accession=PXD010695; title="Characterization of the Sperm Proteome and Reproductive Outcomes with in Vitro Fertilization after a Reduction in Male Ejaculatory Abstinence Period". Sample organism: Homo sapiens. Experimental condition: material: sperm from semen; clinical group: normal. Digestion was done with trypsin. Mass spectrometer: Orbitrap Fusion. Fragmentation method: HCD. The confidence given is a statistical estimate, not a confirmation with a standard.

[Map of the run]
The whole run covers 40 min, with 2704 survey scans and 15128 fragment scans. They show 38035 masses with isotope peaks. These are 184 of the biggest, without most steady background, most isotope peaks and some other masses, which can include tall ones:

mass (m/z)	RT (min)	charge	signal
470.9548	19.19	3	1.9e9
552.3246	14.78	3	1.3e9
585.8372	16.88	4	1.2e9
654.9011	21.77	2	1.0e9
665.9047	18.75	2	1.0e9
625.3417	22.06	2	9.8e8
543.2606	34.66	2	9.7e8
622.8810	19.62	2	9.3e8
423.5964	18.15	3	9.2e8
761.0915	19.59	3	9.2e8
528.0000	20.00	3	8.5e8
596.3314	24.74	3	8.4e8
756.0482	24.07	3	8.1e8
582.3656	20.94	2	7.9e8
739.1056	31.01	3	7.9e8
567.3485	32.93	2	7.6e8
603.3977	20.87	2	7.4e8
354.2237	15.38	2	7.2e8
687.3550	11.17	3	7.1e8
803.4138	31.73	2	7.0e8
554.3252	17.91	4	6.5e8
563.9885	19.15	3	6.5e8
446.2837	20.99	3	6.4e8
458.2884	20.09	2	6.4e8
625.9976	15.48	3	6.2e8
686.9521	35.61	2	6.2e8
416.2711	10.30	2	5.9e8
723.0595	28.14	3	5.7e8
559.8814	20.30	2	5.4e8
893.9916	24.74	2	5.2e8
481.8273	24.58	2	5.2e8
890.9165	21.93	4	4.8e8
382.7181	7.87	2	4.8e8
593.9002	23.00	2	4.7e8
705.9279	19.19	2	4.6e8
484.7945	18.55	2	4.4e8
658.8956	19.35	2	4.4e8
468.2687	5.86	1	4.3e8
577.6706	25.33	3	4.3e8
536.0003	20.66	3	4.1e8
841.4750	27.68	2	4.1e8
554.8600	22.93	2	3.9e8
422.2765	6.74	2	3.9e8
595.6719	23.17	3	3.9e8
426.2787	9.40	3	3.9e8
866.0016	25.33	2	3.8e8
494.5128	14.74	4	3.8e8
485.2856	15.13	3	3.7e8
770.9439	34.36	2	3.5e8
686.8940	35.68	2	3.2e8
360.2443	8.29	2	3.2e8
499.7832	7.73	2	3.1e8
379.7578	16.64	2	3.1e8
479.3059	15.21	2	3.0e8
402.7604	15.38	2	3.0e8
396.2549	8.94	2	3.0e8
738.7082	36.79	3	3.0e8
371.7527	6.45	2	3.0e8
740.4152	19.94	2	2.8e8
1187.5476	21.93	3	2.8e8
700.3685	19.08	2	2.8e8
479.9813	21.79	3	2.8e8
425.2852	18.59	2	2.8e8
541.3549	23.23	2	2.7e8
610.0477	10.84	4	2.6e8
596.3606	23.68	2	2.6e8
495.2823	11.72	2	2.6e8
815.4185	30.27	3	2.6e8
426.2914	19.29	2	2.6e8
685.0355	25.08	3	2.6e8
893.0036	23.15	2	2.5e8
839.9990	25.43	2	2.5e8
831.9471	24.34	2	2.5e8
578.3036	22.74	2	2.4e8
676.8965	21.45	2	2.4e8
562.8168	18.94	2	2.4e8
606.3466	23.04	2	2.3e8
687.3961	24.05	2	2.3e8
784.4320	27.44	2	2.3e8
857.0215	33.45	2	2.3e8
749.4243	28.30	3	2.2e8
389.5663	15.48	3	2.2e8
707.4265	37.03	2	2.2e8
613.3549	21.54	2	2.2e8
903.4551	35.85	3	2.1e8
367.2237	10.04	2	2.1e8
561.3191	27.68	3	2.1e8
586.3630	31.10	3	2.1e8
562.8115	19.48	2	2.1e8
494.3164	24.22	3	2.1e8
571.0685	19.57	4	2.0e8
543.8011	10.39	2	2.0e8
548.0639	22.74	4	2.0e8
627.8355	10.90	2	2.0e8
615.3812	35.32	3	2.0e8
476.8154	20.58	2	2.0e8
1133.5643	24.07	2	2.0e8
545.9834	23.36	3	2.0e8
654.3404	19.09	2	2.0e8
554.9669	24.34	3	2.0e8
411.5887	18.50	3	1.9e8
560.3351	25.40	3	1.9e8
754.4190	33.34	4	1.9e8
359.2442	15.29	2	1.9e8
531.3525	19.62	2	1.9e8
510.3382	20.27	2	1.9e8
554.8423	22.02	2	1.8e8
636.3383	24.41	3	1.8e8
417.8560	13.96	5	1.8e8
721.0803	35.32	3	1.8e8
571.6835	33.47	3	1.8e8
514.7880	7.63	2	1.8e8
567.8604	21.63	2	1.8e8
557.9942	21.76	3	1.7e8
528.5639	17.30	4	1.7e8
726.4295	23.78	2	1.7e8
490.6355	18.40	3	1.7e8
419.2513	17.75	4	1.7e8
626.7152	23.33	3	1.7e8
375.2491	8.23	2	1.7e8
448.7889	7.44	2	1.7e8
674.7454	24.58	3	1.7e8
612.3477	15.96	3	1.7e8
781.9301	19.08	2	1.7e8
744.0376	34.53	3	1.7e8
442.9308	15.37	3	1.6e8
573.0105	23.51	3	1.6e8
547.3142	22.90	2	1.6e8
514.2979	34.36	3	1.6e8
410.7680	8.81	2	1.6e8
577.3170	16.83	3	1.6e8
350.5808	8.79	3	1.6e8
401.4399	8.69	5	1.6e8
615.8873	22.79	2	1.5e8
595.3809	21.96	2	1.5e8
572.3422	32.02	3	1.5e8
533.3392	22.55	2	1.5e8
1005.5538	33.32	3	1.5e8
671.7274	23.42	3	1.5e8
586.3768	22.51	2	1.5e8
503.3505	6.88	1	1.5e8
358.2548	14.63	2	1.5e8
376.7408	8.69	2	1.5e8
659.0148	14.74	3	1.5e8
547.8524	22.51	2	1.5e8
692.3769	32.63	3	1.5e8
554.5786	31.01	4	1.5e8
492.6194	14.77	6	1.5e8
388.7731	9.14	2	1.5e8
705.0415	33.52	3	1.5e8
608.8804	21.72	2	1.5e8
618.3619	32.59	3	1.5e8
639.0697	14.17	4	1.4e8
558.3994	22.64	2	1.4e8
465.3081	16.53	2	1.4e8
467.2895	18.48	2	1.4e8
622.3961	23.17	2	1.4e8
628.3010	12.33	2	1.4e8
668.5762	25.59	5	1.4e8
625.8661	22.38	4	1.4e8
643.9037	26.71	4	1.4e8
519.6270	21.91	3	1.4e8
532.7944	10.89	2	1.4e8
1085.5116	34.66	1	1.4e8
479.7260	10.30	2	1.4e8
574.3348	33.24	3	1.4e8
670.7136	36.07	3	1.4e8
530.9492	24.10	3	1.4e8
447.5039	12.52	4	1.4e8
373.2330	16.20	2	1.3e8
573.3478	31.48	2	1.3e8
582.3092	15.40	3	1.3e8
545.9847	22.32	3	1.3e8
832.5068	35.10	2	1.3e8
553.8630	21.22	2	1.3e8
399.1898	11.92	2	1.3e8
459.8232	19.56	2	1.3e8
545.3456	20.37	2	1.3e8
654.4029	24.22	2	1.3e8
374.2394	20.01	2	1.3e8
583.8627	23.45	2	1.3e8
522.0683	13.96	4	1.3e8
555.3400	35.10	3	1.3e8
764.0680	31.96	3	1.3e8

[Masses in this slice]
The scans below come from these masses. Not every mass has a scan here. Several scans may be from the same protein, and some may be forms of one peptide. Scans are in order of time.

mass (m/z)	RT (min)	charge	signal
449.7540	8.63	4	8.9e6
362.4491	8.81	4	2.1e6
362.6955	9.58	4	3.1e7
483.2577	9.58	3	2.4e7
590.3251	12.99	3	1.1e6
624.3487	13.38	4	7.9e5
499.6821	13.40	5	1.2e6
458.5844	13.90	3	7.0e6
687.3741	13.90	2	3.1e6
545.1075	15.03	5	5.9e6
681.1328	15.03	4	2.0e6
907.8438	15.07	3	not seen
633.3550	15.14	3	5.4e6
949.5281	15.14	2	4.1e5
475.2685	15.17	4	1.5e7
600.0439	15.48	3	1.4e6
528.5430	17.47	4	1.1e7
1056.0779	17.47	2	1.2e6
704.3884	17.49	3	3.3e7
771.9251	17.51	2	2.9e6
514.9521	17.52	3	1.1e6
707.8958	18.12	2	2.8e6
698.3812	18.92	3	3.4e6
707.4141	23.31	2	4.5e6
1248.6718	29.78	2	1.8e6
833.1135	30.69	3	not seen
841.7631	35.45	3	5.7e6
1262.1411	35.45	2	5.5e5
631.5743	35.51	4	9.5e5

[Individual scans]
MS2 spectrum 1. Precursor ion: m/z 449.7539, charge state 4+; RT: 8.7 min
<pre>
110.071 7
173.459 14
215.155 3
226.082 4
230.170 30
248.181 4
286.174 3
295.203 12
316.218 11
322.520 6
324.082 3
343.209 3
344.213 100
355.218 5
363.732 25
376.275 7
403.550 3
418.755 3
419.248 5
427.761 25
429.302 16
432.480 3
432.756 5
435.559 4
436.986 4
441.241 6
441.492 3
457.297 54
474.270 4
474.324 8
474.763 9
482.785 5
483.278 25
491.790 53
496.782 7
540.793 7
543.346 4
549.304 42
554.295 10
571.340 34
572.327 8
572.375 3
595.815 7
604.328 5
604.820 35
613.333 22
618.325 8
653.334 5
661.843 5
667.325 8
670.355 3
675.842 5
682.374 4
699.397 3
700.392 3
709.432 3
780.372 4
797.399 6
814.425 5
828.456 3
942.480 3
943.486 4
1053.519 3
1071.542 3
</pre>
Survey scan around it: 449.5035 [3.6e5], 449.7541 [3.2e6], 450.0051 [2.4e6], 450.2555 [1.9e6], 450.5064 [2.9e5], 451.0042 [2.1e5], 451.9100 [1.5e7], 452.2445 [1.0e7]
Matched peaks:
376.28  y(1)
295.20  y(3)++
363.73  y(4)++
427.76  y(5)++
491.79  y(6)++
549.30  y(7)++
613.33  y(8)++
670.36  y(9)++
344.21  b(1)
457.30  b(2)
571.34  b(3)
699.40  b(4)
814.43  b(5)
942.48  b(6)
572.38  y(3)-NH3
709.43  y(4)-NH3
355.22  y(4)-NH3++
419.25  y(5)-NH3++
483.28  y(6)-NH3++
540.79  y(7)-NH3++
604.33  y(8)-H2O++
604.82  y(8)-NH3++
661.84  y(9)-NH3++
682.37  b(4)-NH3
797.40  b(5)-NH3
1053.52  b(7)-NH3
316.22  a(1)
429.30  a(2)
543.35  a(3)
110.07  imm. H
230.17  cleaved tag
First choice: (+229.16)-NLNQDQQHGRK(+229.16)
Conf.: 99%
Source protein: Semenogelin-1 (SEMG1, P04279)

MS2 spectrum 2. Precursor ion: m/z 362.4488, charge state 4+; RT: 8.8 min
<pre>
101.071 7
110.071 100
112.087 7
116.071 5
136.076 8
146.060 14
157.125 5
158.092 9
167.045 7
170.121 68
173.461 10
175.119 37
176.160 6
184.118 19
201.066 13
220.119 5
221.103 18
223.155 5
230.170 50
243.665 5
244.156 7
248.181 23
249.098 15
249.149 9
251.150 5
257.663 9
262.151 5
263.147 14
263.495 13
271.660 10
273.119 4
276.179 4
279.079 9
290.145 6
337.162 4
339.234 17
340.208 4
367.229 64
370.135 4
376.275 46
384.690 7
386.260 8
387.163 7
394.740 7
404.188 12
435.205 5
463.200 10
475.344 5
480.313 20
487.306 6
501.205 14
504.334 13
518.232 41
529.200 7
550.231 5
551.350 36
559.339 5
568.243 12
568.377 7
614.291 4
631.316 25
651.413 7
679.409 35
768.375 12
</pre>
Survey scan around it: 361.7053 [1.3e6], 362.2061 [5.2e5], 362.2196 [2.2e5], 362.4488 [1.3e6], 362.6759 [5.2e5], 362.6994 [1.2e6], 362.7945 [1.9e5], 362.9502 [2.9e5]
Matched peaks:
175.12  y(1)
290.15  y(2)
404.19  y(3)
518.23  y(4)
631.32  y(5)
768.38  y(6)
384.69  y(6)++
367.23  b(1)
184.12  b(1)++
480.31  b(2)
551.35  b(3)
276.18  b(3)++
679.41  b(4)
340.21  b(4)++
158.09  y(1)-NH3
273.12  y(2)-NH3
387.16  y(3)-NH3
501.21  y(4)-NH3
614.29  y(5)-NH3
339.23  a(1)
651.41  a(4)
223.16  HL-CO internal
251.15  HL internal
337.16  AQH internal
101.07  imm. Q
110.07  imm. H
112.09  imm. R-NH3
230.17  cleaved tag
First choice: (+229.16)-HLAQHLNNDR
Conf.: 99%
Source protein: Semenogelin-1 (SEMG1, P04279)

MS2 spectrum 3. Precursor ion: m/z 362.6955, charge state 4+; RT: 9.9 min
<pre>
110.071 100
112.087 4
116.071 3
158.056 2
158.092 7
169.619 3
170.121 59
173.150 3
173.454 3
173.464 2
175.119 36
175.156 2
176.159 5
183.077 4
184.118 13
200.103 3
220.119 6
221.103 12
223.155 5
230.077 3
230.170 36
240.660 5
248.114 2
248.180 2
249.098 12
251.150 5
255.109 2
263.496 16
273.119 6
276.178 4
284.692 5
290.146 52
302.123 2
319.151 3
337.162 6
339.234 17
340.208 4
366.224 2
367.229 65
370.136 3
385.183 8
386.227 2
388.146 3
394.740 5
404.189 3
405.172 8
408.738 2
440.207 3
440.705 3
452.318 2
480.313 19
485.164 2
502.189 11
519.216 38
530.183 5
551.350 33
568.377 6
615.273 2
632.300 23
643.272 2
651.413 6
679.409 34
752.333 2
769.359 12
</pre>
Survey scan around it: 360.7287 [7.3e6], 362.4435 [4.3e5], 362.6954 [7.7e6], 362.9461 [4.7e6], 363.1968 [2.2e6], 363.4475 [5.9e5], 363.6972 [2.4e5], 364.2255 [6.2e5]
Against scan 2, the neutral mass is about 0.99 Da heavier. The peaks in common include scan 2's b(1)++, b(2), b(3), b(3)++, b(4), b(4)++, y(1) and y(2). Moved by the same mass, divided by the ion's charge: scan 2's y(3) to 405.17, y(4) to 519.22, y(5) to 632.30, y(6) to 769.36, y(6)++ to 385.18.
Matched peaks:
175.12  y(1)
290.15  y(2)
405.17  y(3)
519.22  y(4)
632.30  y(5)
769.36  y(6)
385.18  y(6)++
367.23  b(1)
184.12  b(1)++
480.31  b(2)
240.66  b(2)++
551.35  b(3)
276.18  b(3)++
679.41  b(4)
340.21  b(4)++
408.74  b(5)++
158.09  y(1)-NH3
273.12  y(2)-NH3
388.15  y(3)-NH3
502.19  y(4)-NH3
615.27  y(5)-NH3
752.33  y(6)-NH3
440.21  y(7)-H2O++
339.23  a(1)
452.32  a(2)
651.41  a(4)
200.10  AQ internal
223.16  HL-CO internal
230.08  NN(+0.98) internal
251.15  HL internal
337.16  AQH internal
110.07  imm. H
112.09  imm. R-NH3
230.17  cleaved tag
440.71  y(7)-H2O++ M+1
First choice: (+229.16)-HLAQHLNN(+0.98)DR
Conf.: 99%
Source protein: Semenogelin-1 (SEMG1, P04279)

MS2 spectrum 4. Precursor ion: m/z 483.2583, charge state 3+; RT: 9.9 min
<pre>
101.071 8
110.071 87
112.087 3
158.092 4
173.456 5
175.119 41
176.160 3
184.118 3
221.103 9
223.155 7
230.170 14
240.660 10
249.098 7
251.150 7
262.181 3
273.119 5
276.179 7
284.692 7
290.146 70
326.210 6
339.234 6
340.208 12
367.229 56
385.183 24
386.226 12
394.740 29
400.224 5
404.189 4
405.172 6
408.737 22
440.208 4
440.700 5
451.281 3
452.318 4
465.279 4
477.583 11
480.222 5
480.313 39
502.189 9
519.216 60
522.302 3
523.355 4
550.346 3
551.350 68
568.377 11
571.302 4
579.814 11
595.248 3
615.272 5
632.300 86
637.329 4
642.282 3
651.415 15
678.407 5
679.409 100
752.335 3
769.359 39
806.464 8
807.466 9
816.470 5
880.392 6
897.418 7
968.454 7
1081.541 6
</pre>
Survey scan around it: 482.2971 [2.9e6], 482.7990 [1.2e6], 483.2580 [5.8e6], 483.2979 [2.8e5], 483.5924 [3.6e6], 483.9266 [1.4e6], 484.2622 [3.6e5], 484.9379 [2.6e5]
The same neutral mass as scan 3, at another charge and at about the same time. Recurring here: scan 3's b(5)++, y(1), y(2), y(3), y(4), y(5), y(6) and y(6)++.
Matched peaks:
175.12  y(1)
290.15  y(2)
405.17  y(3)
519.22  y(4)
632.30  y(5)
769.36  y(6)
385.18  y(6)++
897.42  y(7)
968.45  y(8)
1081.54  y(9)
367.23  b(1)
184.12  b(1)++
480.31  b(2)
240.66  b(2)++
551.35  b(3)
276.18  b(3)++
679.41  b(4)
340.21  b(4)++
816.47  b(5)
408.74  b(5)++
465.28  b(6)++
522.30  b(7)++
579.81  b(8)++
637.33  b(9)++
158.09  y(1)-NH3
273.12  y(2)-NH3
502.19  y(4)-NH3
615.27  y(5)-NH3
752.34  y(6)-NH3
880.39  y(7)-NH3
440.21  y(7)-H2O++
440.70  y(7)-NH3++
400.22  b(5)-NH3++
571.30  b(8)-NH3++
339.23  a(1)
452.32  a(2)
523.36  a(3)
651.42  a(4)
477.58  precursor-NH3+++
223.16  HL-CO internal
251.15  HL internal
480.22  HLNN(+0.98) internal
101.07  imm. Q
110.07  imm. H
112.09  imm. R-NH3
230.17  cleaved tag
First choice: (+229.16)-HLAQHLNN(+0.98)DR
Conf.: 99%
Source protein: Semenogelin-1 (SEMG1, P04279)

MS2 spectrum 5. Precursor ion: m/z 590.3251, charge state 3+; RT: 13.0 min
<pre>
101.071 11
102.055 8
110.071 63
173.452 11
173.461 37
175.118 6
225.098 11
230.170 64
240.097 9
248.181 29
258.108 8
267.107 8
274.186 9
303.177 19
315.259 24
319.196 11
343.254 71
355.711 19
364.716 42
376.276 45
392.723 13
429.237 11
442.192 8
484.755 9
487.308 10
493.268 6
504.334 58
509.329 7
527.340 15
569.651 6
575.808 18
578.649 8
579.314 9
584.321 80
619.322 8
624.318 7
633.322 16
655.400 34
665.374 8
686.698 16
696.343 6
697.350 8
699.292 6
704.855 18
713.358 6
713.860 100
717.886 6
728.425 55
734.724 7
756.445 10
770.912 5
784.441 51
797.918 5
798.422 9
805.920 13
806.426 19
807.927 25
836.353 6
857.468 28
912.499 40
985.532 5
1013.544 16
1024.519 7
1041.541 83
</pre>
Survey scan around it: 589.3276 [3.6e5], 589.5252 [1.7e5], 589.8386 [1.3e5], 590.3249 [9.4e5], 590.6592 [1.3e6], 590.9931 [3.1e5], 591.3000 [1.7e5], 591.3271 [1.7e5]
Matched peaks:
376.28  y(1)
504.33  y(2)
728.43  y(4)
364.72  y(4)++
857.47  y(5)
429.24  y(5)++
985.53  y(6)
493.27  y(6)++
713.86  y(10)++
343.25  b(1)
527.34  b(3)
655.40  b(4)
784.44  b(5)
912.50  b(6)
1041.54  b(7)
633.32  b(9)++
697.35  b(10)++
487.31  y(2)-NH3
355.71  y(4)-H2O++
484.76  y(6)-NH3++
704.86  y(10)-H2O++
509.33  b(3)-H2O
1024.52  b(7)-NH3
624.32  b(9)-H2O++
315.26  a(1)
756.45  a(5)
1013.54  a(7)
584.32  precursor-H2O+++
225.10  HS internal
240.10  QE-H2O internal
258.11  QE internal
267.11  EH internal
442.19  PSQE internal
699.29  PSQEQE internal
101.07  imm. Q
102.06  imm. E
110.07  imm. H
230.17  cleaved tag
First choice: (+229.16)-IPSQEQEHSQK(+229.16)
Conf.: 99%
Source protein: Semenogelin-1 (SEMG1, P04279)

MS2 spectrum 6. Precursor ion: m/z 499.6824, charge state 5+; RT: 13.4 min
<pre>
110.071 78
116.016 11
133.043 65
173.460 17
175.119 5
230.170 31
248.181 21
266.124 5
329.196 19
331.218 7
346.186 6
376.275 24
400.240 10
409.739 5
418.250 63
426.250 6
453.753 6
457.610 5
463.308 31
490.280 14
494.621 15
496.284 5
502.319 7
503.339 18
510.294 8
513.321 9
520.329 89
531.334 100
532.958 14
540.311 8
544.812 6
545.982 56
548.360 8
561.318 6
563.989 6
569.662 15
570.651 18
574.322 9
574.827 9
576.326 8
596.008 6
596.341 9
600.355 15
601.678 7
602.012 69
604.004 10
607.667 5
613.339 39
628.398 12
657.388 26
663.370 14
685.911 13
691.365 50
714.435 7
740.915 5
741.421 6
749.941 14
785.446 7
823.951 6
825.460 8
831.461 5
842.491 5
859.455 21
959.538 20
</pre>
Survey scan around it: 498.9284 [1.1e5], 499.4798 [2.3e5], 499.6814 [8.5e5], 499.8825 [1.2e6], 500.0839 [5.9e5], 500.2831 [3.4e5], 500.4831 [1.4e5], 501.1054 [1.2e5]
Matched peaks:
376.28  y(1)
463.31  y(2)
520.33  y(3)
657.39  y(4)
329.20  y(4)++
785.45  y(5)
628.40  y(7)++
685.91  y(8)++
457.61  y(8)+++
749.94  y(9)++
545.98  y(10)+++
569.66  y(11)+++
602.01  y(12)+++
331.22  b(1)
418.25  b(2)
531.33  b(3)
691.37  b(4)
859.46  b(6)
532.96  b(10)+++
570.65  b(11)+++
613.34  b(12)+++
502.32  y(3)-H2O
741.42  y(9)-NH3++
400.24  b(2)-H2O
513.32  b(3)-H2O
503.34  a(3)
663.37  a(4)
831.46  a(6)
266.12  HQ internal
714.44  QDK(+229.16)L internal
110.07  imm. H
133.04  imm. C(cam)
230.17  cleaved tag
First choice: (+229.16)-TSLC(+57.02)PAHQDK(+229.16)LQHGSK(+229.16)
Conf.: 99%
Source protein: Semenogelin-1 (SEMG1, P04279)

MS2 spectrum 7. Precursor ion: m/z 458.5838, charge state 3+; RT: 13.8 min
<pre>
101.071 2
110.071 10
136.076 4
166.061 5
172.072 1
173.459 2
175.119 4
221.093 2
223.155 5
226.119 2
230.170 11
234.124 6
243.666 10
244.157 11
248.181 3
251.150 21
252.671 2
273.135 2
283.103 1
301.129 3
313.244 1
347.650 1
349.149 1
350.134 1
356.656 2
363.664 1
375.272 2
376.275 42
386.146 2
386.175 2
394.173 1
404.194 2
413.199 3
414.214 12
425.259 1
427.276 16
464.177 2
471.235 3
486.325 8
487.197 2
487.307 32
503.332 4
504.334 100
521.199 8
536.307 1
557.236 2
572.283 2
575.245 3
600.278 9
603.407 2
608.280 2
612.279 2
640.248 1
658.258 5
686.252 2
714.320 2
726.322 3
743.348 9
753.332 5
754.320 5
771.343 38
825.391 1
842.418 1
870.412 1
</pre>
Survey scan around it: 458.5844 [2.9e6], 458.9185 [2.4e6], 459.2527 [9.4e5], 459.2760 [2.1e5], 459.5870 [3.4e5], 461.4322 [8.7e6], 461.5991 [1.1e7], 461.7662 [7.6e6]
Matched peaks:
376.28  y(1)
504.33  y(2)
252.67  y(2)++
603.41  y(3)
251.15  b(2)
414.21  b(3)
471.24  b(4)
600.28  b(5)
714.32  b(6)
771.34  b(7)
386.18  b(7)++
870.41  b(8)
486.33  y(2)-H2O
487.31  y(2)-NH3
244.16  y(2)-NH3++
349.15  b(6)-NH3++
753.33  b(7)-H2O
754.32  b(7)-NH3
223.16  a(2)
572.28  a(5)
743.35  a(7)
842.42  a(8)
172.07  NG internal
221.09  YG internal
273.14  HY-CO internal
301.13  HY internal
350.13  YGE internal
464.18  YGEN internal
487.20  HYGE internal
101.07  imm. Q
110.07  imm. H
136.08  imm. Y
230.17  cleaved tag
First choice: LHYGENGVQK(+229.16)
Conf.: 99%
Source protein: Semenogelin-1 (SEMG1, P04279)

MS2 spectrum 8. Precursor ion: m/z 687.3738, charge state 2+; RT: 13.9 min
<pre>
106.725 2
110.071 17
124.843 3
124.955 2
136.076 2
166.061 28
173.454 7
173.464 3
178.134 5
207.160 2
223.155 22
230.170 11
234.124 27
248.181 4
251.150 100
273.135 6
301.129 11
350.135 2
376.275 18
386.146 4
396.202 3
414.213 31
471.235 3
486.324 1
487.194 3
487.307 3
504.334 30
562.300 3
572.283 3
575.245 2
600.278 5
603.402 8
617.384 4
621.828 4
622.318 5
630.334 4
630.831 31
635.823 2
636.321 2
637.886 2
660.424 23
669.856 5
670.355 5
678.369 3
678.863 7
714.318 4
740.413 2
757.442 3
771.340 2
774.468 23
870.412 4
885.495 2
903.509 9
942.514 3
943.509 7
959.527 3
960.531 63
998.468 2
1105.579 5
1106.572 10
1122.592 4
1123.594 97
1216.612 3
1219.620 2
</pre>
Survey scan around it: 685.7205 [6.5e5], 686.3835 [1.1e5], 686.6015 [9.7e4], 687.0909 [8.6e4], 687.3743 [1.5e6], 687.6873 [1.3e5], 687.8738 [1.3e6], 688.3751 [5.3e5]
Same neutral mass as scan 7, in a different charge state and at about the same time. Shared peaks include that scan's b(4), b(5), b(6), b(7), b(8), y(1), y(2) and y(3).
Matched peaks:
376.28  y(1)
504.33  y(2)
603.40  y(3)
660.42  y(4)
774.47  y(5)
903.51  y(6)
960.53  y(7)
1123.59  y(8)
562.30  y(8)++
630.83  y(9)++
251.15  b(2)
414.21  b(3)
471.24  b(4)
600.28  b(5)
714.32  b(6)
771.34  b(7)
870.41  b(8)
998.47  b(9)
486.32  y(2)-H2O
487.31  y(2)-NH3
757.44  y(5)-NH3
885.50  y(6)-H2O
942.51  y(7)-H2O
943.51  y(7)-NH3
1105.58  y(8)-H2O
1106.57  y(8)-NH3
621.83  y(9)-H2O++
622.32  y(9)-NH3++
396.20  b(3)-H2O
223.16  a(2)
572.28  a(5)
678.37  precursor-H2O++
678.86  precursor-NH3++
273.14  HY-CO internal
301.13  HY internal
350.14  YGE internal
487.19  HYGE internal
110.07  imm. H
136.08  imm. Y
230.17  cleaved tag
First choice: LHYGENGVQK(+229.16)
Conf.: 99%
Source protein: Semenogelin-1 (SEMG1, P04279)

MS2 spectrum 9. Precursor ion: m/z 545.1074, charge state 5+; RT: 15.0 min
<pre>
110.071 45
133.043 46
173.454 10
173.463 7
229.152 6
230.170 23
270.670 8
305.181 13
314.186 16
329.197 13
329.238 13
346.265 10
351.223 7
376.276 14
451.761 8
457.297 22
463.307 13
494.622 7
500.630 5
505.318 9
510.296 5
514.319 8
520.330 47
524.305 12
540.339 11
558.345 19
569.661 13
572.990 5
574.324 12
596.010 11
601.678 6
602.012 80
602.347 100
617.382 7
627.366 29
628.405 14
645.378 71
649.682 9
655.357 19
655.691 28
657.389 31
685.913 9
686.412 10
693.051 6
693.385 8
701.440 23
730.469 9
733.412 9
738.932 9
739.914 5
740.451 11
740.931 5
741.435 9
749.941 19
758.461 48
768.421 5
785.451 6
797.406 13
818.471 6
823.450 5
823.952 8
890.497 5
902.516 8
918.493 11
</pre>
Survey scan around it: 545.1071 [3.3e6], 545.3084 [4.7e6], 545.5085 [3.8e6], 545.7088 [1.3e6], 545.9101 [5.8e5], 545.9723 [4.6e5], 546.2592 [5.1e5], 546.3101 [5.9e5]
Relative to scan 6, the neutral mass is about 227.12 Da heavier. Shared peaks include that scan's y(3), y(4), y(4)++, y(5), y(8)++, y(9)++, y(11)+++ and y(12)+++. Shifted by that mass: scan 6's b(1) to 558.35 (b(3) here), b(2) to 645.38 (b(4) here), b(3) to 758.46 (b(5) here), b(4) to 918.49 (b(6) here).
Matched peaks:
376.28  y(1)
463.31  y(2)
520.33  y(3)
657.39  y(4)
329.20  y(4)++
785.45  y(5)
685.91  y(8)++
749.94  y(9)++
818.47  y(10)++
569.66  y(11)+++
902.52  y(12)++
602.01  y(12)+++
655.36  y(13)+++
693.05  y(14)+++
329.24  b(1)
457.30  b(2)
558.35  b(3)
645.38  b(4)
758.46  b(5)
918.49  b(6)
768.42  y(5)-NH3
740.93  y(9)-H2O++
540.34  b(3)-H2O
627.37  b(4)-H2O
740.45  b(5)-H2O
741.44  b(5)-NH3
617.38  a(4)
730.47  a(5)
890.50  a(6)
110.07  imm. H
133.04  imm. C(cam)
230.17  cleaved tag
602.35  y(12)+++ M+1
655.69  y(13)+++ M+1
686.41  y(8)++ M+1
693.39  y(14)+++ M+1
First choice: (+229.16)-VQTSLC(+57.02)PAHQDK(+229.16)LQHGSK(+229.16)
Conf.: 99%
Source protein: Semenogelin-1 (SEMG1, P04279)

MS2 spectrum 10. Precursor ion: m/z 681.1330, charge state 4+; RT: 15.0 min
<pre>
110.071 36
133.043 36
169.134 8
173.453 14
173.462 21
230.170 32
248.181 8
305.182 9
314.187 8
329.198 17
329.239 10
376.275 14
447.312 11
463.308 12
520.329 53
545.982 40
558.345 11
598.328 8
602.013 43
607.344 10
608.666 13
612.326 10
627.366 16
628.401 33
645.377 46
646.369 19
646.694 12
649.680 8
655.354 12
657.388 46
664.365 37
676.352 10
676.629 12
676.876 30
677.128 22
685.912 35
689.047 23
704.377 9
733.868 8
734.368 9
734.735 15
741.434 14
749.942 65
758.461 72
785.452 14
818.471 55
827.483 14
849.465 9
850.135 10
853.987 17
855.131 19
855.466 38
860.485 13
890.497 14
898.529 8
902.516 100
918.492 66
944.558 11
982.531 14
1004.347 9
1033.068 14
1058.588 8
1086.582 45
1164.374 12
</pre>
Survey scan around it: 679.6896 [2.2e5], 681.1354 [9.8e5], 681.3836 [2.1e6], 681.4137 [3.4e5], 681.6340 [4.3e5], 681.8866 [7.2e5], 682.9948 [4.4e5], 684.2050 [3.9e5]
Same neutral mass as scan 9, at another charge and at about the same time. Shared peaks include that scan's y(4)++, y(5), y(8)++, y(9)++, y(10)++, y(12)++, y(12)+++ and y(13)+++.
Matched peaks:
376.28  y(1)
463.31  y(2)
520.33  y(3)
657.39  y(4)
329.20  y(4)++
785.45  y(5)
898.53  y(6)
628.40  y(7)++
685.91  y(8)++
749.94  y(9)++
818.47  y(10)++
545.98  y(10)+++
853.99  y(11)++
902.52  y(12)++
602.01  y(12)+++
982.53  y(13)++
655.35  y(13)+++
329.24  b(1)
558.35  b(3)
645.38  b(4)
758.46  b(5)
918.49  b(6)
1086.58  b(8)
612.33  b(9)++
676.35  b(10)++
733.87  b(11)++
608.67  b(12)+++
1033.07  b(14)++
689.05  b(14)+++
734.74  b(15)+++
627.37  b(4)-H2O
741.43  b(5)-NH3
890.50  a(6)
1058.59  a(8)
676.63  precursor-H2O++++
676.88  precursor-NH3++++
110.07  imm. H
133.04  imm. C(cam)
230.17  cleaved tag
677.13  precursor-NH3++++ M+1
734.37  b(11)++ M+1
First choice: (+229.16)-VQTSLC(+57.02)PAHQDK(+229.16)LQHGSK(+229.16)
Conf.: 99%
Source protein: Semenogelin-1 (SEMG1, P04279)

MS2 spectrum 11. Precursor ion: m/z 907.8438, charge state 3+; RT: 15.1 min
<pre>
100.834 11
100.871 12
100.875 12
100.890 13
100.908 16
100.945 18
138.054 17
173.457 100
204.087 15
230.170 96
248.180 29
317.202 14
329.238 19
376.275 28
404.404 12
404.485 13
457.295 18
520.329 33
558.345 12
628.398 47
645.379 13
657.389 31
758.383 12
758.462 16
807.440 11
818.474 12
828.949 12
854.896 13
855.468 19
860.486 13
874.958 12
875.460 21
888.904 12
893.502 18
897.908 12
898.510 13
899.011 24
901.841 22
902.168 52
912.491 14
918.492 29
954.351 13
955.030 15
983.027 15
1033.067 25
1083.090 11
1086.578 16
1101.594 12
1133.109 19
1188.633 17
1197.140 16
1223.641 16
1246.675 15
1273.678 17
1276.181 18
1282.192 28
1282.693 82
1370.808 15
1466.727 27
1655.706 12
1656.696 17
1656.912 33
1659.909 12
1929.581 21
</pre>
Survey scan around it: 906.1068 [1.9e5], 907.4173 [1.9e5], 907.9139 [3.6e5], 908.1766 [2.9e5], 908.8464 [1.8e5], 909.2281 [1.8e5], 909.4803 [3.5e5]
The same neutral mass as scan 10, in a different charge state and at about the same time. Shared peaks include scan 10's b(6), b(8), b(14)++, y(1), y(3), y(4), y(7)++ and y(10)++.
Matched peaks:
376.28  y(1)
520.33  y(3)
657.39  y(4)
628.40  y(7)++
1370.81  y(8)
818.47  y(10)++
1133.11  y(16)++
1197.14  y(17)++
329.24  b(1)
457.30  b(2)
558.35  b(3)
645.38  b(4)
758.46  b(5)
918.49  b(6)
1086.58  b(8)
1223.64  b(9)
1466.73  b(11)
912.49  b(12)++
1033.07  b(14)++
1101.59  b(15)++
893.50  y(12)-H2O++
1188.63  y(17)-NH3++
901.84  precursor-H2O+++
902.17  precursor-NH3+++
230.17  cleaved tag
First choice: (+229.16)-VQTSLC(+57.02)PAHQDK(+229.16)LQHGSK(+229.16)
Conf.: 99%
Source protein: Semenogelin-1 (SEMG1, P04279)

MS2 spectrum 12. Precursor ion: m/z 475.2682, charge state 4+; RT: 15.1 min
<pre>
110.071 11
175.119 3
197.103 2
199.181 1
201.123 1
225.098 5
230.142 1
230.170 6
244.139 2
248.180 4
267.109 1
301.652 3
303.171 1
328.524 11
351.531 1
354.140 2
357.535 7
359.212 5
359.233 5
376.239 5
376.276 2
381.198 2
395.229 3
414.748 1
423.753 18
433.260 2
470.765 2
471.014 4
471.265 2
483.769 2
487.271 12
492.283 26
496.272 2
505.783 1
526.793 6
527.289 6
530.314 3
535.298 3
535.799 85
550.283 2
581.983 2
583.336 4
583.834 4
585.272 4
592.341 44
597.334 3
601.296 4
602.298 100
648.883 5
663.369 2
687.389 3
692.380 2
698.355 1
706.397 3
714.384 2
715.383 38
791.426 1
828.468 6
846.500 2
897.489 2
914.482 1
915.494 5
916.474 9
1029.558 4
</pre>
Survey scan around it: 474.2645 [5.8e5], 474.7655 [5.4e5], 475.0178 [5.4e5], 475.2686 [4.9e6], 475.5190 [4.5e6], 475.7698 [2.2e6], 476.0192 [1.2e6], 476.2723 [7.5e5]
Matched peaks:
175.12  y(1)
359.23  y(4)++
846.50  y(5)
423.75  y(5)++
492.28  y(6)++
328.52  y(6)+++
535.80  y(7)++
357.54  y(7)+++
592.34  y(8)++
395.23  y(8)+++
648.88  y(9)++
706.40  y(10)++
471.27  y(10)+++
359.21  b(1)
487.27  b(2)
602.30  b(3)
715.38  b(4)
828.47  b(5)
915.49  b(6)
414.75  y(5)-H2O++
483.77  y(6)-NH3++
526.79  y(7)-H2O++
527.29  y(7)-NH3++
583.34  y(8)-H2O++
583.83  y(8)-NH3++
585.27  b(3)-NH3
698.36  b(4)-NH3
897.49  b(6)-H2O
687.39  a(4)
470.77  precursor-H2O++++
471.01  precursor-NH3++++
197.10  SH-CO internal
201.12  LS internal
225.10  SH internal
267.11  HE internal
354.14  SHE internal
110.07  imm. H
230.17  cleaved tag
First choice: (+229.16)-EQDLLSHEQK(+229.16)GR
Conf.: 99%
Source protein: Semenogelin-1 (SEMG1, P04279)

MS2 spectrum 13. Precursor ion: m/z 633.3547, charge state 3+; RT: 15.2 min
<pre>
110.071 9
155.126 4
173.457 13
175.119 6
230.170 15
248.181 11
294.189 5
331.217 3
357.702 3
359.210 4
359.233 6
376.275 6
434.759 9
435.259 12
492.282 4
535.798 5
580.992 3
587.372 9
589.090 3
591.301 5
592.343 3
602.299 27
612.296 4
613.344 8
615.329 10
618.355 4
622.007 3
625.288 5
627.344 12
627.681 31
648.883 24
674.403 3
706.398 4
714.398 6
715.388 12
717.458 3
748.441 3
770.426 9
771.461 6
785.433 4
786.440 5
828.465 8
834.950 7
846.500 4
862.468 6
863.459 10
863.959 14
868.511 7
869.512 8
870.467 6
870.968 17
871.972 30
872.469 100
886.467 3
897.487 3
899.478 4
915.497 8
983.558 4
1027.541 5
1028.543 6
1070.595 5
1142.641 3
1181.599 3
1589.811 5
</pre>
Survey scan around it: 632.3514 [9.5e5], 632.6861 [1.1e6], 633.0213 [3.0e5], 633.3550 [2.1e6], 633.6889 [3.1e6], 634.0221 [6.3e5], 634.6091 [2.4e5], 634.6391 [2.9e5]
The same neutral mass as scan 12, at another charge and at about the same time. The peaks in common include that scan's y(1), y(4)++, y(5), y(6)++, y(7)++, y(8)++, y(9)++ and y(10)++.
Matched peaks:
175.12  y(1)
717.46  y(4)
359.23  y(4)++
846.50  y(5)
983.56  y(6)
492.28  y(6)++
1070.60  y(7)
535.80  y(7)++
592.34  y(8)++
648.88  y(9)++
706.40  y(10)++
770.43  y(11)++
359.21  b(1)
602.30  b(3)
715.39  b(4)
828.47  b(5)
915.50  b(6)
1181.60  b(8)
591.30  b(8)++
862.47  b(11)++
897.49  b(6)-H2O
331.22  a(1)
627.34  precursor-H2O+++
627.68  precursor-NH3+++
110.07  imm. H
230.17  cleaved tag
First choice: (+229.16)-EQDLLSHEQK(+229.16)GR
Conf.: 99%
Source protein: Semenogelin-1 (SEMG1, P04279)

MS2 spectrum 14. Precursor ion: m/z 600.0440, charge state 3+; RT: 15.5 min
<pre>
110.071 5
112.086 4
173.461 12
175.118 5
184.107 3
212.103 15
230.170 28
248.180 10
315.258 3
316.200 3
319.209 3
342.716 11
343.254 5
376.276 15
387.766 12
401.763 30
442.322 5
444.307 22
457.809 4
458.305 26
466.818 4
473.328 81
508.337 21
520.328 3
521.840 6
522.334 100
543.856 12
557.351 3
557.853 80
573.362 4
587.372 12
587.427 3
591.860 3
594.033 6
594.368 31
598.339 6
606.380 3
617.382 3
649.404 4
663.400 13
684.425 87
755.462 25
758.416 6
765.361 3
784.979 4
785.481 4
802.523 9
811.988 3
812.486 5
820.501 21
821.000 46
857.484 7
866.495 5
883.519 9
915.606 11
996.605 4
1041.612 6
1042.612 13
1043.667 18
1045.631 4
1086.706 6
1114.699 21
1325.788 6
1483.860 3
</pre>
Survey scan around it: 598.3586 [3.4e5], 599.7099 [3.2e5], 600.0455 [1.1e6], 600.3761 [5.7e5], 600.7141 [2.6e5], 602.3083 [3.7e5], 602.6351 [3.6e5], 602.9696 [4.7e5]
Matched peaks:
376.28  y(1)
473.33  y(2)
587.37  y(3)
684.43  y(4)
342.72  y(4)++
755.46  y(5)
883.52  y(6)
996.61  y(7)
587.43  b(1)
802.52  b(3)
401.76  b(3)++
915.61  b(4)
458.31  b(4)++
1043.67  b(5)
522.33  b(5)++
1114.70  b(6)
557.85  b(6)++
606.38  b(7)++
1325.79  b(8)
663.40  b(8)++
866.50  y(6)-NH3
1086.71  a(6)
594.37  precursor-NH3+++
184.11  PN-CO internal
212.10  PN internal
230.17  cleaved tag
First choice: (+229.16)-K(+229.16)SQIQAPNPK(+229.16)
Conf.: 99%
Source protein: Semenogelin-1 (SEMG1, P04279)

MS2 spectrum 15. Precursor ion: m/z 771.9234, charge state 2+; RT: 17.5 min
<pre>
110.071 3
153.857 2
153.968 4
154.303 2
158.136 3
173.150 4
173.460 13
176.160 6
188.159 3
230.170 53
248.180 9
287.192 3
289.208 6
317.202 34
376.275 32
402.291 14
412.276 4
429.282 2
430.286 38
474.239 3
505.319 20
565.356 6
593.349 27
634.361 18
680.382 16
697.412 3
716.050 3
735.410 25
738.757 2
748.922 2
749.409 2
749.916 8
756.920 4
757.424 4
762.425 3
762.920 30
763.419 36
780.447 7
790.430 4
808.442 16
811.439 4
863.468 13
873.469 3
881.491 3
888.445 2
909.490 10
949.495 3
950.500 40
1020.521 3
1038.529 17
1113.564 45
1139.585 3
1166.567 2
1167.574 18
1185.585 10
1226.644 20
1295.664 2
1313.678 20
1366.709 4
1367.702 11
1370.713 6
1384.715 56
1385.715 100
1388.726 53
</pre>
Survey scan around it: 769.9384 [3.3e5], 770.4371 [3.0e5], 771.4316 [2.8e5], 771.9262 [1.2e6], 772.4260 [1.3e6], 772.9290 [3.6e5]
Matched peaks:
376.28  y(1)
505.32  y(2)
634.36  y(3)
735.41  y(4)
863.47  y(5)
950.50  y(6)
1113.56  y(7)
1226.64  y(8)
317.20  b(1)
430.29  b(2)
593.35  b(3)
680.38  b(4)
808.44  b(5)
909.49  b(6)
1038.53  b(7)
1167.57  b(8)
412.28  b(2)-H2O
790.43  b(5)-H2O
1020.52  b(7)-H2O
289.21  a(1)
402.29  a(2)
565.36  a(3)
780.45  a(5)
881.49  a(6)
1139.59  a(8)
762.92  precursor-H2O++
763.42  precursor-NH3++
230.17  cleaved tag
First choice: (+229.16)-SIYSQTEEK(+229.16)
Conf.: 99%
Source protein: Semenogelin-1 (SEMG1, P04279)

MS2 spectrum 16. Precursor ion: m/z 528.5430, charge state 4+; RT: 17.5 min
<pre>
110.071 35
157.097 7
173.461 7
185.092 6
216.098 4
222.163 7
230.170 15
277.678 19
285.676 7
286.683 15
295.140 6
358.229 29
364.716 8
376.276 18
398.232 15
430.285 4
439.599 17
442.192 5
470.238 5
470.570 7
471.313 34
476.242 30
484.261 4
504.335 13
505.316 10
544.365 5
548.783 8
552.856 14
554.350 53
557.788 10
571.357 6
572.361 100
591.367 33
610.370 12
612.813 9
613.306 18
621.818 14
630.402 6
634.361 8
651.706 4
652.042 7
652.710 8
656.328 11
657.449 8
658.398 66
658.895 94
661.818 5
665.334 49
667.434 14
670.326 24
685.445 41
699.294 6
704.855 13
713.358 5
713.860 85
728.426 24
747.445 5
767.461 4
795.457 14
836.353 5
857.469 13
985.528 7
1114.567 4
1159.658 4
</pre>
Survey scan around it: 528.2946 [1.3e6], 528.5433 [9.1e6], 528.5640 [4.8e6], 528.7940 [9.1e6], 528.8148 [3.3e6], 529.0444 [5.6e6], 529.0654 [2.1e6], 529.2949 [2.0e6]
Relative to scan 5, the neutral mass is about 342.19 Da heavier. Shared peaks include scan 5's y(1), y(2), y(4), y(4)++, y(5), y(6) and y(10)++. Shifted by that mass: scan 5's b(1) to 685.45 (b(4) here).
Matched peaks:
376.28  y(1)
504.34  y(2)
591.37  y(3)
728.43  y(4)
364.72  y(4)++
857.47  y(5)
985.53  y(6)
1114.57  y(7)
557.79  y(7)++
621.82  y(8)++
665.33  y(9)++
713.86  y(10)++
476.24  y(10)+++
358.23  b(1)
471.31  b(2)
572.36  b(3)
685.45  b(4)
484.26  y(6)-H2O++
548.78  y(7)-H2O++
612.81  y(8)-H2O++
613.31  y(8)-NH3++
656.33  y(9)-H2O++
704.86  y(10)-H2O++
554.35  b(3)-H2O
667.43  b(4)-H2O
544.37  a(3)
657.45  a(4)
157.10  PS-CO internal
185.09  PS internal
216.10  SQ internal
442.19  PSQE internal
699.29  PSQEQE internal
110.07  imm. H
230.17  cleaved tag
First choice: (+229.16)-QITIPSQEQEHSQK(+229.16)
Conf.: 99%
Source protein: Semenogelin-1 (SEMG1, P04279)
Probably co-isolated: (+229.16)-VTVEHPDK(+229.16)LEEK(+229.16) [z=4] - b(2) 430.29, y(2) 505.32, y(3) 634.36, b(4) 658.40, y(4) 747.45, b(5) 795.46

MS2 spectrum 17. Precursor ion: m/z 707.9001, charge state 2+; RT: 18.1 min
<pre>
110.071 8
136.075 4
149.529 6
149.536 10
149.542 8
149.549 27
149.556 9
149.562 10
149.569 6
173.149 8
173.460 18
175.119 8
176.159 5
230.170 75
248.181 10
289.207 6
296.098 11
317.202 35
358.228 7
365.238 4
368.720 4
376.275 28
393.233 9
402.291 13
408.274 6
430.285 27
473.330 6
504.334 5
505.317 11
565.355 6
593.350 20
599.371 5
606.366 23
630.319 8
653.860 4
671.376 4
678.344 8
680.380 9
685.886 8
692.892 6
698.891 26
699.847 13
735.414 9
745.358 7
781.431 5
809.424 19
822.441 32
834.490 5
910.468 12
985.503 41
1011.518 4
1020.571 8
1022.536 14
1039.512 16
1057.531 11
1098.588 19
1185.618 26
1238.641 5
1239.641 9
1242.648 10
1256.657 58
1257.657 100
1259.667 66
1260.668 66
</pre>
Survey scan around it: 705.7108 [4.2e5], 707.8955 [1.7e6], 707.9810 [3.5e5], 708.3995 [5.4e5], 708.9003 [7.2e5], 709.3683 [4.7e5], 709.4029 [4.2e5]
Matched peaks:
376.28  y(1)
505.32  y(2)
606.37  y(3)
735.41  y(4)
822.44  y(5)
985.50  y(6)
1098.59  y(7)
317.20  b(1)
430.29  b(2)
593.35  b(3)
680.38  b(4)
809.42  b(5)
910.47  b(6)
1039.51  b(7)
289.21  a(1)
402.29  a(2)
565.36  a(3)
781.43  a(5)
1011.52  a(7)
698.89  precursor-H2O++
136.08  imm. Y
230.17  cleaved tag
First choice: (+229.16)-SIYSQ(+0.98)TEK(+229.16)
Conf.: 90%
Source protein: Semenogelin-1 (SEMG1, P04279)

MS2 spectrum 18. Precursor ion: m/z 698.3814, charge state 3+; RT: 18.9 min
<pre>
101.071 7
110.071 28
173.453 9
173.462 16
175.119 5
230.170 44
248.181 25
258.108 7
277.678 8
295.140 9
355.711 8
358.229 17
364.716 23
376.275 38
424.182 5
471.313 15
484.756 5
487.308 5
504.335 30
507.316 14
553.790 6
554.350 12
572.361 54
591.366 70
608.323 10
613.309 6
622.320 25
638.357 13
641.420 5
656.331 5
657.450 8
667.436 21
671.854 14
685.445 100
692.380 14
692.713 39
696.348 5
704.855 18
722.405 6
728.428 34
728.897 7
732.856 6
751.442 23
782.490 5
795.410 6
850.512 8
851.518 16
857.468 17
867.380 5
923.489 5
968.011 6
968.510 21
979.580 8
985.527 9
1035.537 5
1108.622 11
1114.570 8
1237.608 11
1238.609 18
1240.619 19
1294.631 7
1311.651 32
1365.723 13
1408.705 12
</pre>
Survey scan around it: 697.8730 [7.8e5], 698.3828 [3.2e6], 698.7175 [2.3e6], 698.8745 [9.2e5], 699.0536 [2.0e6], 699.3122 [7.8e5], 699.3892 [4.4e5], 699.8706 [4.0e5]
Against scan 16, this peptide measures about 18.02 Da lighter. The peaks in common include that scan's y(1), y(2), y(3), y(4), y(4)++, y(5), y(6) and y(7). Shifted by that mass, divided by the ion's charge: that scan's y(9)++ to 656.33, y(10)++ to 704.86.
Matched peaks:
376.28  y(1)
504.34  y(2)
591.37  y(3)
728.43  y(4)
364.72  y(4)++
857.47  y(5)
985.53  y(6)
1114.57  y(7)
1311.65  y(9)
656.33  y(9)++
1408.71  y(10)
704.86  y(10)++
358.23  b(1)
471.31  b(2)
572.36  b(3)
685.45  b(4)
782.49  b(5)
851.52  b(6)
979.58  b(7)
1108.62  b(8)
1365.72  b(10)
795.41  b(12)++
487.31  y(2)-NH3
355.71  y(4)-H2O++
484.76  y(6)-NH3++
613.31  y(8)-NH3++
1294.63  y(9)-NH3
696.35  y(10)-NH3++
554.35  b(3)-H2O
667.44  b(4)-H2O
657.45  a(4)
692.38  precursor-H2O+++
692.71  precursor-NH3+++
258.11  QE internal
295.14  PS(-18.01)Q internal
424.18  PS(-18.01)QE internal
101.07  imm. Q
110.07  imm. H
230.17  cleaved tag
First choice: (+229.16)-QITIPS(-18.01)QEQEHSQK(+229.16)
Conf.: 85%
Source protein: Semenogelin-1 (SEMG1, P04279)

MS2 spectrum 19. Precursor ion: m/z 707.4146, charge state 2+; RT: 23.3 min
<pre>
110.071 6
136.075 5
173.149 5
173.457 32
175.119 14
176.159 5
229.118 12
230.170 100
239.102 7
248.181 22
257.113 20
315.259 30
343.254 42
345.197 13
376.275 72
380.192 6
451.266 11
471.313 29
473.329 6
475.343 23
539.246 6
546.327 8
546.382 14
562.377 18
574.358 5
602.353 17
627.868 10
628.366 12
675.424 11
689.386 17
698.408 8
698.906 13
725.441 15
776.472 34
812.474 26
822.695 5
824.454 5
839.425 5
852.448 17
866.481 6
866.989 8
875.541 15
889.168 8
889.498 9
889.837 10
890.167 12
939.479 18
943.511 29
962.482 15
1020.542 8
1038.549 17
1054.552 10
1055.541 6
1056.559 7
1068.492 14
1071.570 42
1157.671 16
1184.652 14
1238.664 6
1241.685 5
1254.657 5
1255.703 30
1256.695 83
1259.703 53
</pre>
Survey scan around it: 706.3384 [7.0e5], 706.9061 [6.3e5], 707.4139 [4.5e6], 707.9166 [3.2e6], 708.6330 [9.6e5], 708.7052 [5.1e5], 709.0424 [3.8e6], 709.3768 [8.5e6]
Matched peaks:
376.28  y(1)
475.34  y(2)
562.38  y(3)
725.44  y(4)
812.47  y(5)
943.51  y(6)
1071.57  y(7)
343.25  b(1)
471.31  b(2)
602.35  b(3)
689.39  b(4)
852.45  b(5)
939.48  b(6)
1038.55  b(7)
1054.55  y(7)-NH3
1020.54  b(7)-H2O
315.26  a(1)
574.36  a(3)
824.45  a(5)
698.41  precursor-H2O++
698.91  precursor-NH3++
136.08  imm. Y
230.17  cleaved tag
First choice: (+229.16)-IQMSYSVK(+229.16)
Conf.: 99%
Source protein: Transmembrane 9 superfamily member 3 (TM9SF3, Q9HD45)

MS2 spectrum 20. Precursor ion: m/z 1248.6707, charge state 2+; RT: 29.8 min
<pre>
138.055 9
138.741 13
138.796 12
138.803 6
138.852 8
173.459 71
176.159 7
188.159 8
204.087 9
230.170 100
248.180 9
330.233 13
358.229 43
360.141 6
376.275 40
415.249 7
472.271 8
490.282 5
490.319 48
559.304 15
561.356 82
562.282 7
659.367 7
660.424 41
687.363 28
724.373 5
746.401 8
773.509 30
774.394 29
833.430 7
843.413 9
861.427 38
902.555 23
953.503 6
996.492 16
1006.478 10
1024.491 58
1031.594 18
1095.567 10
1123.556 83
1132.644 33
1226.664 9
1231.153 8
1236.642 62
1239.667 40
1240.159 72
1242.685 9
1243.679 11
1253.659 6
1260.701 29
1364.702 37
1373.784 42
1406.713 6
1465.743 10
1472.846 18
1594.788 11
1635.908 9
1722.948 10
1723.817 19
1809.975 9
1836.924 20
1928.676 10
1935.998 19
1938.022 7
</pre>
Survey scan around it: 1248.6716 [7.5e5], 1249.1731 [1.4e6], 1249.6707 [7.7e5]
Matched peaks:
376.28  y(1)
490.32  y(2)
561.36  y(3)
660.42  y(4)
773.51  y(5)
902.56  y(6)
1031.59  y(7)
1132.64  y(8)
1260.70  y(9)
1373.78  y(10)
1472.85  y(11)
1635.91  y(12)
1722.95  y(13)
1809.98  y(14)
1938.02  y(15)
358.23  b(1)
415.25  b(2)
472.27  b(3)
559.30  b(4)
687.36  b(5)
774.39  b(6)
861.43  b(7)
1024.49  b(8)
1123.56  b(9)
1236.64  b(10)
1364.70  b(11)
1465.74  b(12)
1594.79  b(13)
1836.92  b(15)
1936.00  b(16)
1242.69  y(9)-H2O
1243.68  y(9)-NH3
843.41  b(7)-H2O
1006.48  b(8)-H2O
330.23  a(1)
659.37  a(5)
746.40  a(6)
833.43  a(7)
996.49  a(8)
1095.57  a(9)
1239.67  precursor-H2O++
1240.16  precursor-NH3++
360.14  TEE internal
230.17  cleaved tag
First choice: (+229.16)-QGGSQSSYVLQTEELVANK(+229.16)
Conf.: 99%
Source protein: Semenogelin-1 (SEMG1, P04279)

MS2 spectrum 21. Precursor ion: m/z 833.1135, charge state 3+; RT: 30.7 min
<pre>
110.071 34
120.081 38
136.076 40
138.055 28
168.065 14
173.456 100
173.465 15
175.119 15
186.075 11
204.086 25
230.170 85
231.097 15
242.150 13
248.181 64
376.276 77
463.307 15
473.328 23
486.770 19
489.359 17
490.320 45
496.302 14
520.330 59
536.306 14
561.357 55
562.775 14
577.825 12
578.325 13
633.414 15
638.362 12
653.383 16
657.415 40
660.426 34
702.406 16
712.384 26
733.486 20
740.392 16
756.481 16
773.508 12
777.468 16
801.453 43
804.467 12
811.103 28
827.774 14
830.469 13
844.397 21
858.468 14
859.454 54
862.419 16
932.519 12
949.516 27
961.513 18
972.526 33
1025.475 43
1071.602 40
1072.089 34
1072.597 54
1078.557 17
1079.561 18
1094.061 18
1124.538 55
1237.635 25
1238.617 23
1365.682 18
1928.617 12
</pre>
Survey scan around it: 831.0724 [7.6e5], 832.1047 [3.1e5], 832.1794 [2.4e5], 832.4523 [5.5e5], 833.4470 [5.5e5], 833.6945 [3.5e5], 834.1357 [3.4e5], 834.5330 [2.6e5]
Relative to scan 20, the neutral mass is about 0.99 Da heavier. Shared peaks include that scan's y(1), y(2), y(3), y(4) and y(5). Moved by the same mass: that scan's b(7) to 862.42, b(8) to 1025.48, b(9) to 1124.54, b(10) to 1237.64, b(11) to 1365.68.
Matched peaks:
376.28  y(1)
490.32  y(2)
561.36  y(3)
660.43  y(4)
773.51  y(5)
862.42  b(7)
1025.48  b(8)
1124.54  b(9)
1237.64  b(10)
1365.68  b(11)
756.48  y(5)-NH3
844.40  b(7)-H2O
136.08  imm. Y
230.17  cleaved tag
First choice: (+229.16)-Q(+0.98)GGSQSSYVLQTEELVANK(+229.16)
Conf.: 55%
Alternative assignments: (+229.16)-QGGSQ(+0.98)SSYVLQTEELVANK(+229.16) 40%
Too few site-determining ions to place the modification firmly.
Source protein: Semenogelin-1 (SEMG1, P04279)

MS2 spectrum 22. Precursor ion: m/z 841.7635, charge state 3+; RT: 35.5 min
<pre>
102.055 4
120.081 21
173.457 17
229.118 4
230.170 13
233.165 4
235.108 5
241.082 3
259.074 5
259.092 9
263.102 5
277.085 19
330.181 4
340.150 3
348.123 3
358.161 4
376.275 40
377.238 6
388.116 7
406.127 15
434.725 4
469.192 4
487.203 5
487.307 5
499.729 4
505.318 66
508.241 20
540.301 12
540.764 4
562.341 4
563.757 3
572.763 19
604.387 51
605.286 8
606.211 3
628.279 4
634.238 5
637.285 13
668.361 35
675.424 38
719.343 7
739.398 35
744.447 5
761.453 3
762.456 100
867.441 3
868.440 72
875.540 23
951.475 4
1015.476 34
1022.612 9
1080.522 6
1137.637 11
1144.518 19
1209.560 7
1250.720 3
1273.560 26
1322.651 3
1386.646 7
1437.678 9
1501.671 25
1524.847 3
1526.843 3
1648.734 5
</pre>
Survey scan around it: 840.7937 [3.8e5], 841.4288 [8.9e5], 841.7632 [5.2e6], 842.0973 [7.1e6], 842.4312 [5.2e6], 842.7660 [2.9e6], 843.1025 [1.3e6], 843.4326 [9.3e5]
Matched peaks:
376.28  y(1)
505.32  y(2)
604.39  y(3)
675.42  y(4)
762.46  y(5)
875.54  y(6)
1022.61  y(7)
1137.64  y(8)
1250.72  y(9)
377.24  b(1)
540.30  b(2)
668.36  b(3)
739.40  b(4)
868.44  b(5)
1015.48  b(6)
1144.52  b(7)
1273.56  b(8)
1386.65  b(9)
1501.67  b(10)
1648.73  b(11)
487.31  y(2)-H2O
744.45  y(5)-H2O
951.48  b(6)-CH4SO
1080.52  b(7)-CH4SO
1209.56  b(8)-CH4SO
1322.65  b(9)-CH4SO
1437.68  b(10)-CH4SO
229.12  LD internal
235.11  DF-CO internal
241.08  EE-H2O internal
259.07  EM(+15.99)-H2O internal
259.09  EE internal
263.10  DF internal
277.09  EM(+15.99) internal
340.15  ELD-H2O internal
348.12  AEM(+15.99) internal
358.16  ELD internal
388.12  EM(+15.99)E-H2O internal
406.13  EM(+15.99)E internal
487.20  EELD internal
102.06  imm. E
120.08  imm. F
230.17  cleaved tag
First choice: (+229.16)-FYQAEM(+15.99)EELDFISAVEK(+229.16)
Conf.: 99%
Source protein: Serpin B6 (SERPINB6, P35237)

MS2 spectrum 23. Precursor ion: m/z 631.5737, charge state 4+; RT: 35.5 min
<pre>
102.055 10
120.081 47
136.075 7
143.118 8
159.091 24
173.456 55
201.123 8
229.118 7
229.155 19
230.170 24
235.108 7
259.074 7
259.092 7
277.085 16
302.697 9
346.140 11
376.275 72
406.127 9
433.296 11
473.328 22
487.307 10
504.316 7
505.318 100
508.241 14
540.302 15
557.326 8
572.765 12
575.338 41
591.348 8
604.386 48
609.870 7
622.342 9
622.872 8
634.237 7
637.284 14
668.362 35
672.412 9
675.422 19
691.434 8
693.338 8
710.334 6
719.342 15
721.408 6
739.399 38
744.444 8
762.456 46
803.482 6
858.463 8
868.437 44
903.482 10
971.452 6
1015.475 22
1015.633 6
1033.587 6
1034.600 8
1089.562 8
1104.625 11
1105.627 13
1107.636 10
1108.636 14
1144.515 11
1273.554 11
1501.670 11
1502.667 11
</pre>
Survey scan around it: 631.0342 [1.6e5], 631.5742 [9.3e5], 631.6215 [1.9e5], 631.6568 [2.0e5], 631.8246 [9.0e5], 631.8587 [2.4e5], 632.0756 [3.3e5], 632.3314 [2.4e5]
Same neutral mass as scan 22, in a different charge state and at about the same time. Recurring here: that scan's b(7), b(8), b(10), y(1), y(2), y(3), y(4) and y(5).
Matched peaks:
376.28  y(1)
505.32  y(2)
604.39  y(3)
302.70  y(3)++
675.42  y(4)
762.46  y(5)
540.30  b(2)
668.36  b(3)
739.40  b(4)
868.44  b(5)
1015.48  b(6)
1144.52  b(7)
1273.55  b(8)
1501.67  b(10)
487.31  y(2)-H2O
744.44  y(5)-H2O
201.12  IS internal
229.12  LD internal
259.07  EM(+15.99)-H2O internal
259.09  EE internal
277.09  EM(+15.99) internal
406.13  EM(+15.99)E internal
102.06  imm. E
120.08  imm. F
136.08  imm. Y
230.17  cleaved tag
1502.67  b(10) M+1
First choice: (+229.16)-FYQAEM(+15.99)EELDFISAVEK(+229.16)
Conf.: 99%
Source protein: Serpin B6 (SERPINB6, P35237)

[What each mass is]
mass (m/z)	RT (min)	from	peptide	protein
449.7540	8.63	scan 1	(+229.16)-NLNQDQQHGRK(+229.16)	SEMG1
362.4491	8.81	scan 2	(+229.16)-HLAQHLNNDR	SEMG1
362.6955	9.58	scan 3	(+229.16)-HLAQHLNN(+0.98)DR	SEMG1
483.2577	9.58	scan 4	(+229.16)-HLAQHLNN(+0.98)DR	SEMG1
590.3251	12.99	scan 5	(+229.16)-IPSQEQEHSQK(+229.16)	SEMG1
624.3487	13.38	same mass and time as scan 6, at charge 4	(+229.16)-TSLC(+57.02)PAHQDK(+229.16)LQHGSK(+229.16)	SEMG1
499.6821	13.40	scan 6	(+229.16)-TSLC(+57.02)PAHQDK(+229.16)LQHGSK(+229.16)	SEMG1
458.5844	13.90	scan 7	LHYGENGVQK(+229.16)	SEMG1
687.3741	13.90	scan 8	LHYGENGVQK(+229.16)	SEMG1
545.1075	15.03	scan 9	(+229.16)-VQTSLC(+57.02)PAHQDK(+229.16)LQHGSK(+229.16)	SEMG1
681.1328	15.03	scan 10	(+229.16)-VQTSLC(+57.02)PAHQDK(+229.16)LQHGSK(+229.16)	SEMG1
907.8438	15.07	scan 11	(+229.16)-VQTSLC(+57.02)PAHQDK(+229.16)LQHGSK(+229.16)	SEMG1
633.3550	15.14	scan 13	(+229.16)-EQDLLSHEQK(+229.16)GR	SEMG1
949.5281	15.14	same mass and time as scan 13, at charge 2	(+229.16)-EQDLLSHEQK(+229.16)GR	SEMG1
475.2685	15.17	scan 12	(+229.16)-EQDLLSHEQK(+229.16)GR	SEMG1
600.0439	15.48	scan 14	(+229.16)-K(+229.16)SQIQAPNPK(+229.16)	SEMG1
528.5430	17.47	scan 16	(+229.16)-QITIPSQEQEHSQK(+229.16)	SEMG1
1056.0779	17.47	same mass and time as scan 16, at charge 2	(+229.16)-QITIPSQEQEHSQK(+229.16)	SEMG1
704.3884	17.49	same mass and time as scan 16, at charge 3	(+229.16)-QITIPSQEQEHSQK(+229.16)	SEMG1
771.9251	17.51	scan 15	(+229.16)-SIYSQTEEK(+229.16)	SEMG1
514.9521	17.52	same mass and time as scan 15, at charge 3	(+229.16)-SIYSQTEEK(+229.16)	SEMG1
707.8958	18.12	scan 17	(+229.16)-SIYSQ(+0.98)TEK(+229.16)	SEMG1
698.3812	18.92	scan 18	(+229.16)-QITIPS(-18.01)QEQEHSQK(+229.16)	SEMG1
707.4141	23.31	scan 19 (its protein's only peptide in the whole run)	(+229.16)-IQMSYSVK(+229.16)	TM9SF3 (rests on one peptide)
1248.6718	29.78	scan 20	(+229.16)-QGGSQSSYVLQTEELVANK(+229.16)	SEMG1
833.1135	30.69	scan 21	(+229.16)-Q(+0.98)GGSQSSYVLQTEELVANK(+229.16) (site uncertain)	SEMG1
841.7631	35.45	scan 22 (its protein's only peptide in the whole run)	(+229.16)-FYQAEM(+15.99)EELDFISAVEK(+229.16)	SERPINB6 (rests on one peptide)
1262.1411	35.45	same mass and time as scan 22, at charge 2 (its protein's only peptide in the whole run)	(+229.16)-FYQAEM(+15.99)EELDFISAVEK(+229.16)	SERPINB6 (rests on one peptide)
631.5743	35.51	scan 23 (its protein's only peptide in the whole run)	(+229.16)-FYQAEM(+15.99)EELDFISAVEK(+229.16)	SERPINB6 (rests on one peptide)

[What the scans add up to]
- Scans 1, 2, 3, 4, 5, 6, 7, 8, 9, 10, 11, 12, 13, 14, 15, 16, 17, 18, 20 and 21: 12 peptides of Semenogelin-1 (SEMG1, P04279). These scans cover residues 187-205, 234-251, 272-282, 298-307, 313-321, 329-342, 373-380, 385-394, 414-425 and 448-457 of its 462 residues.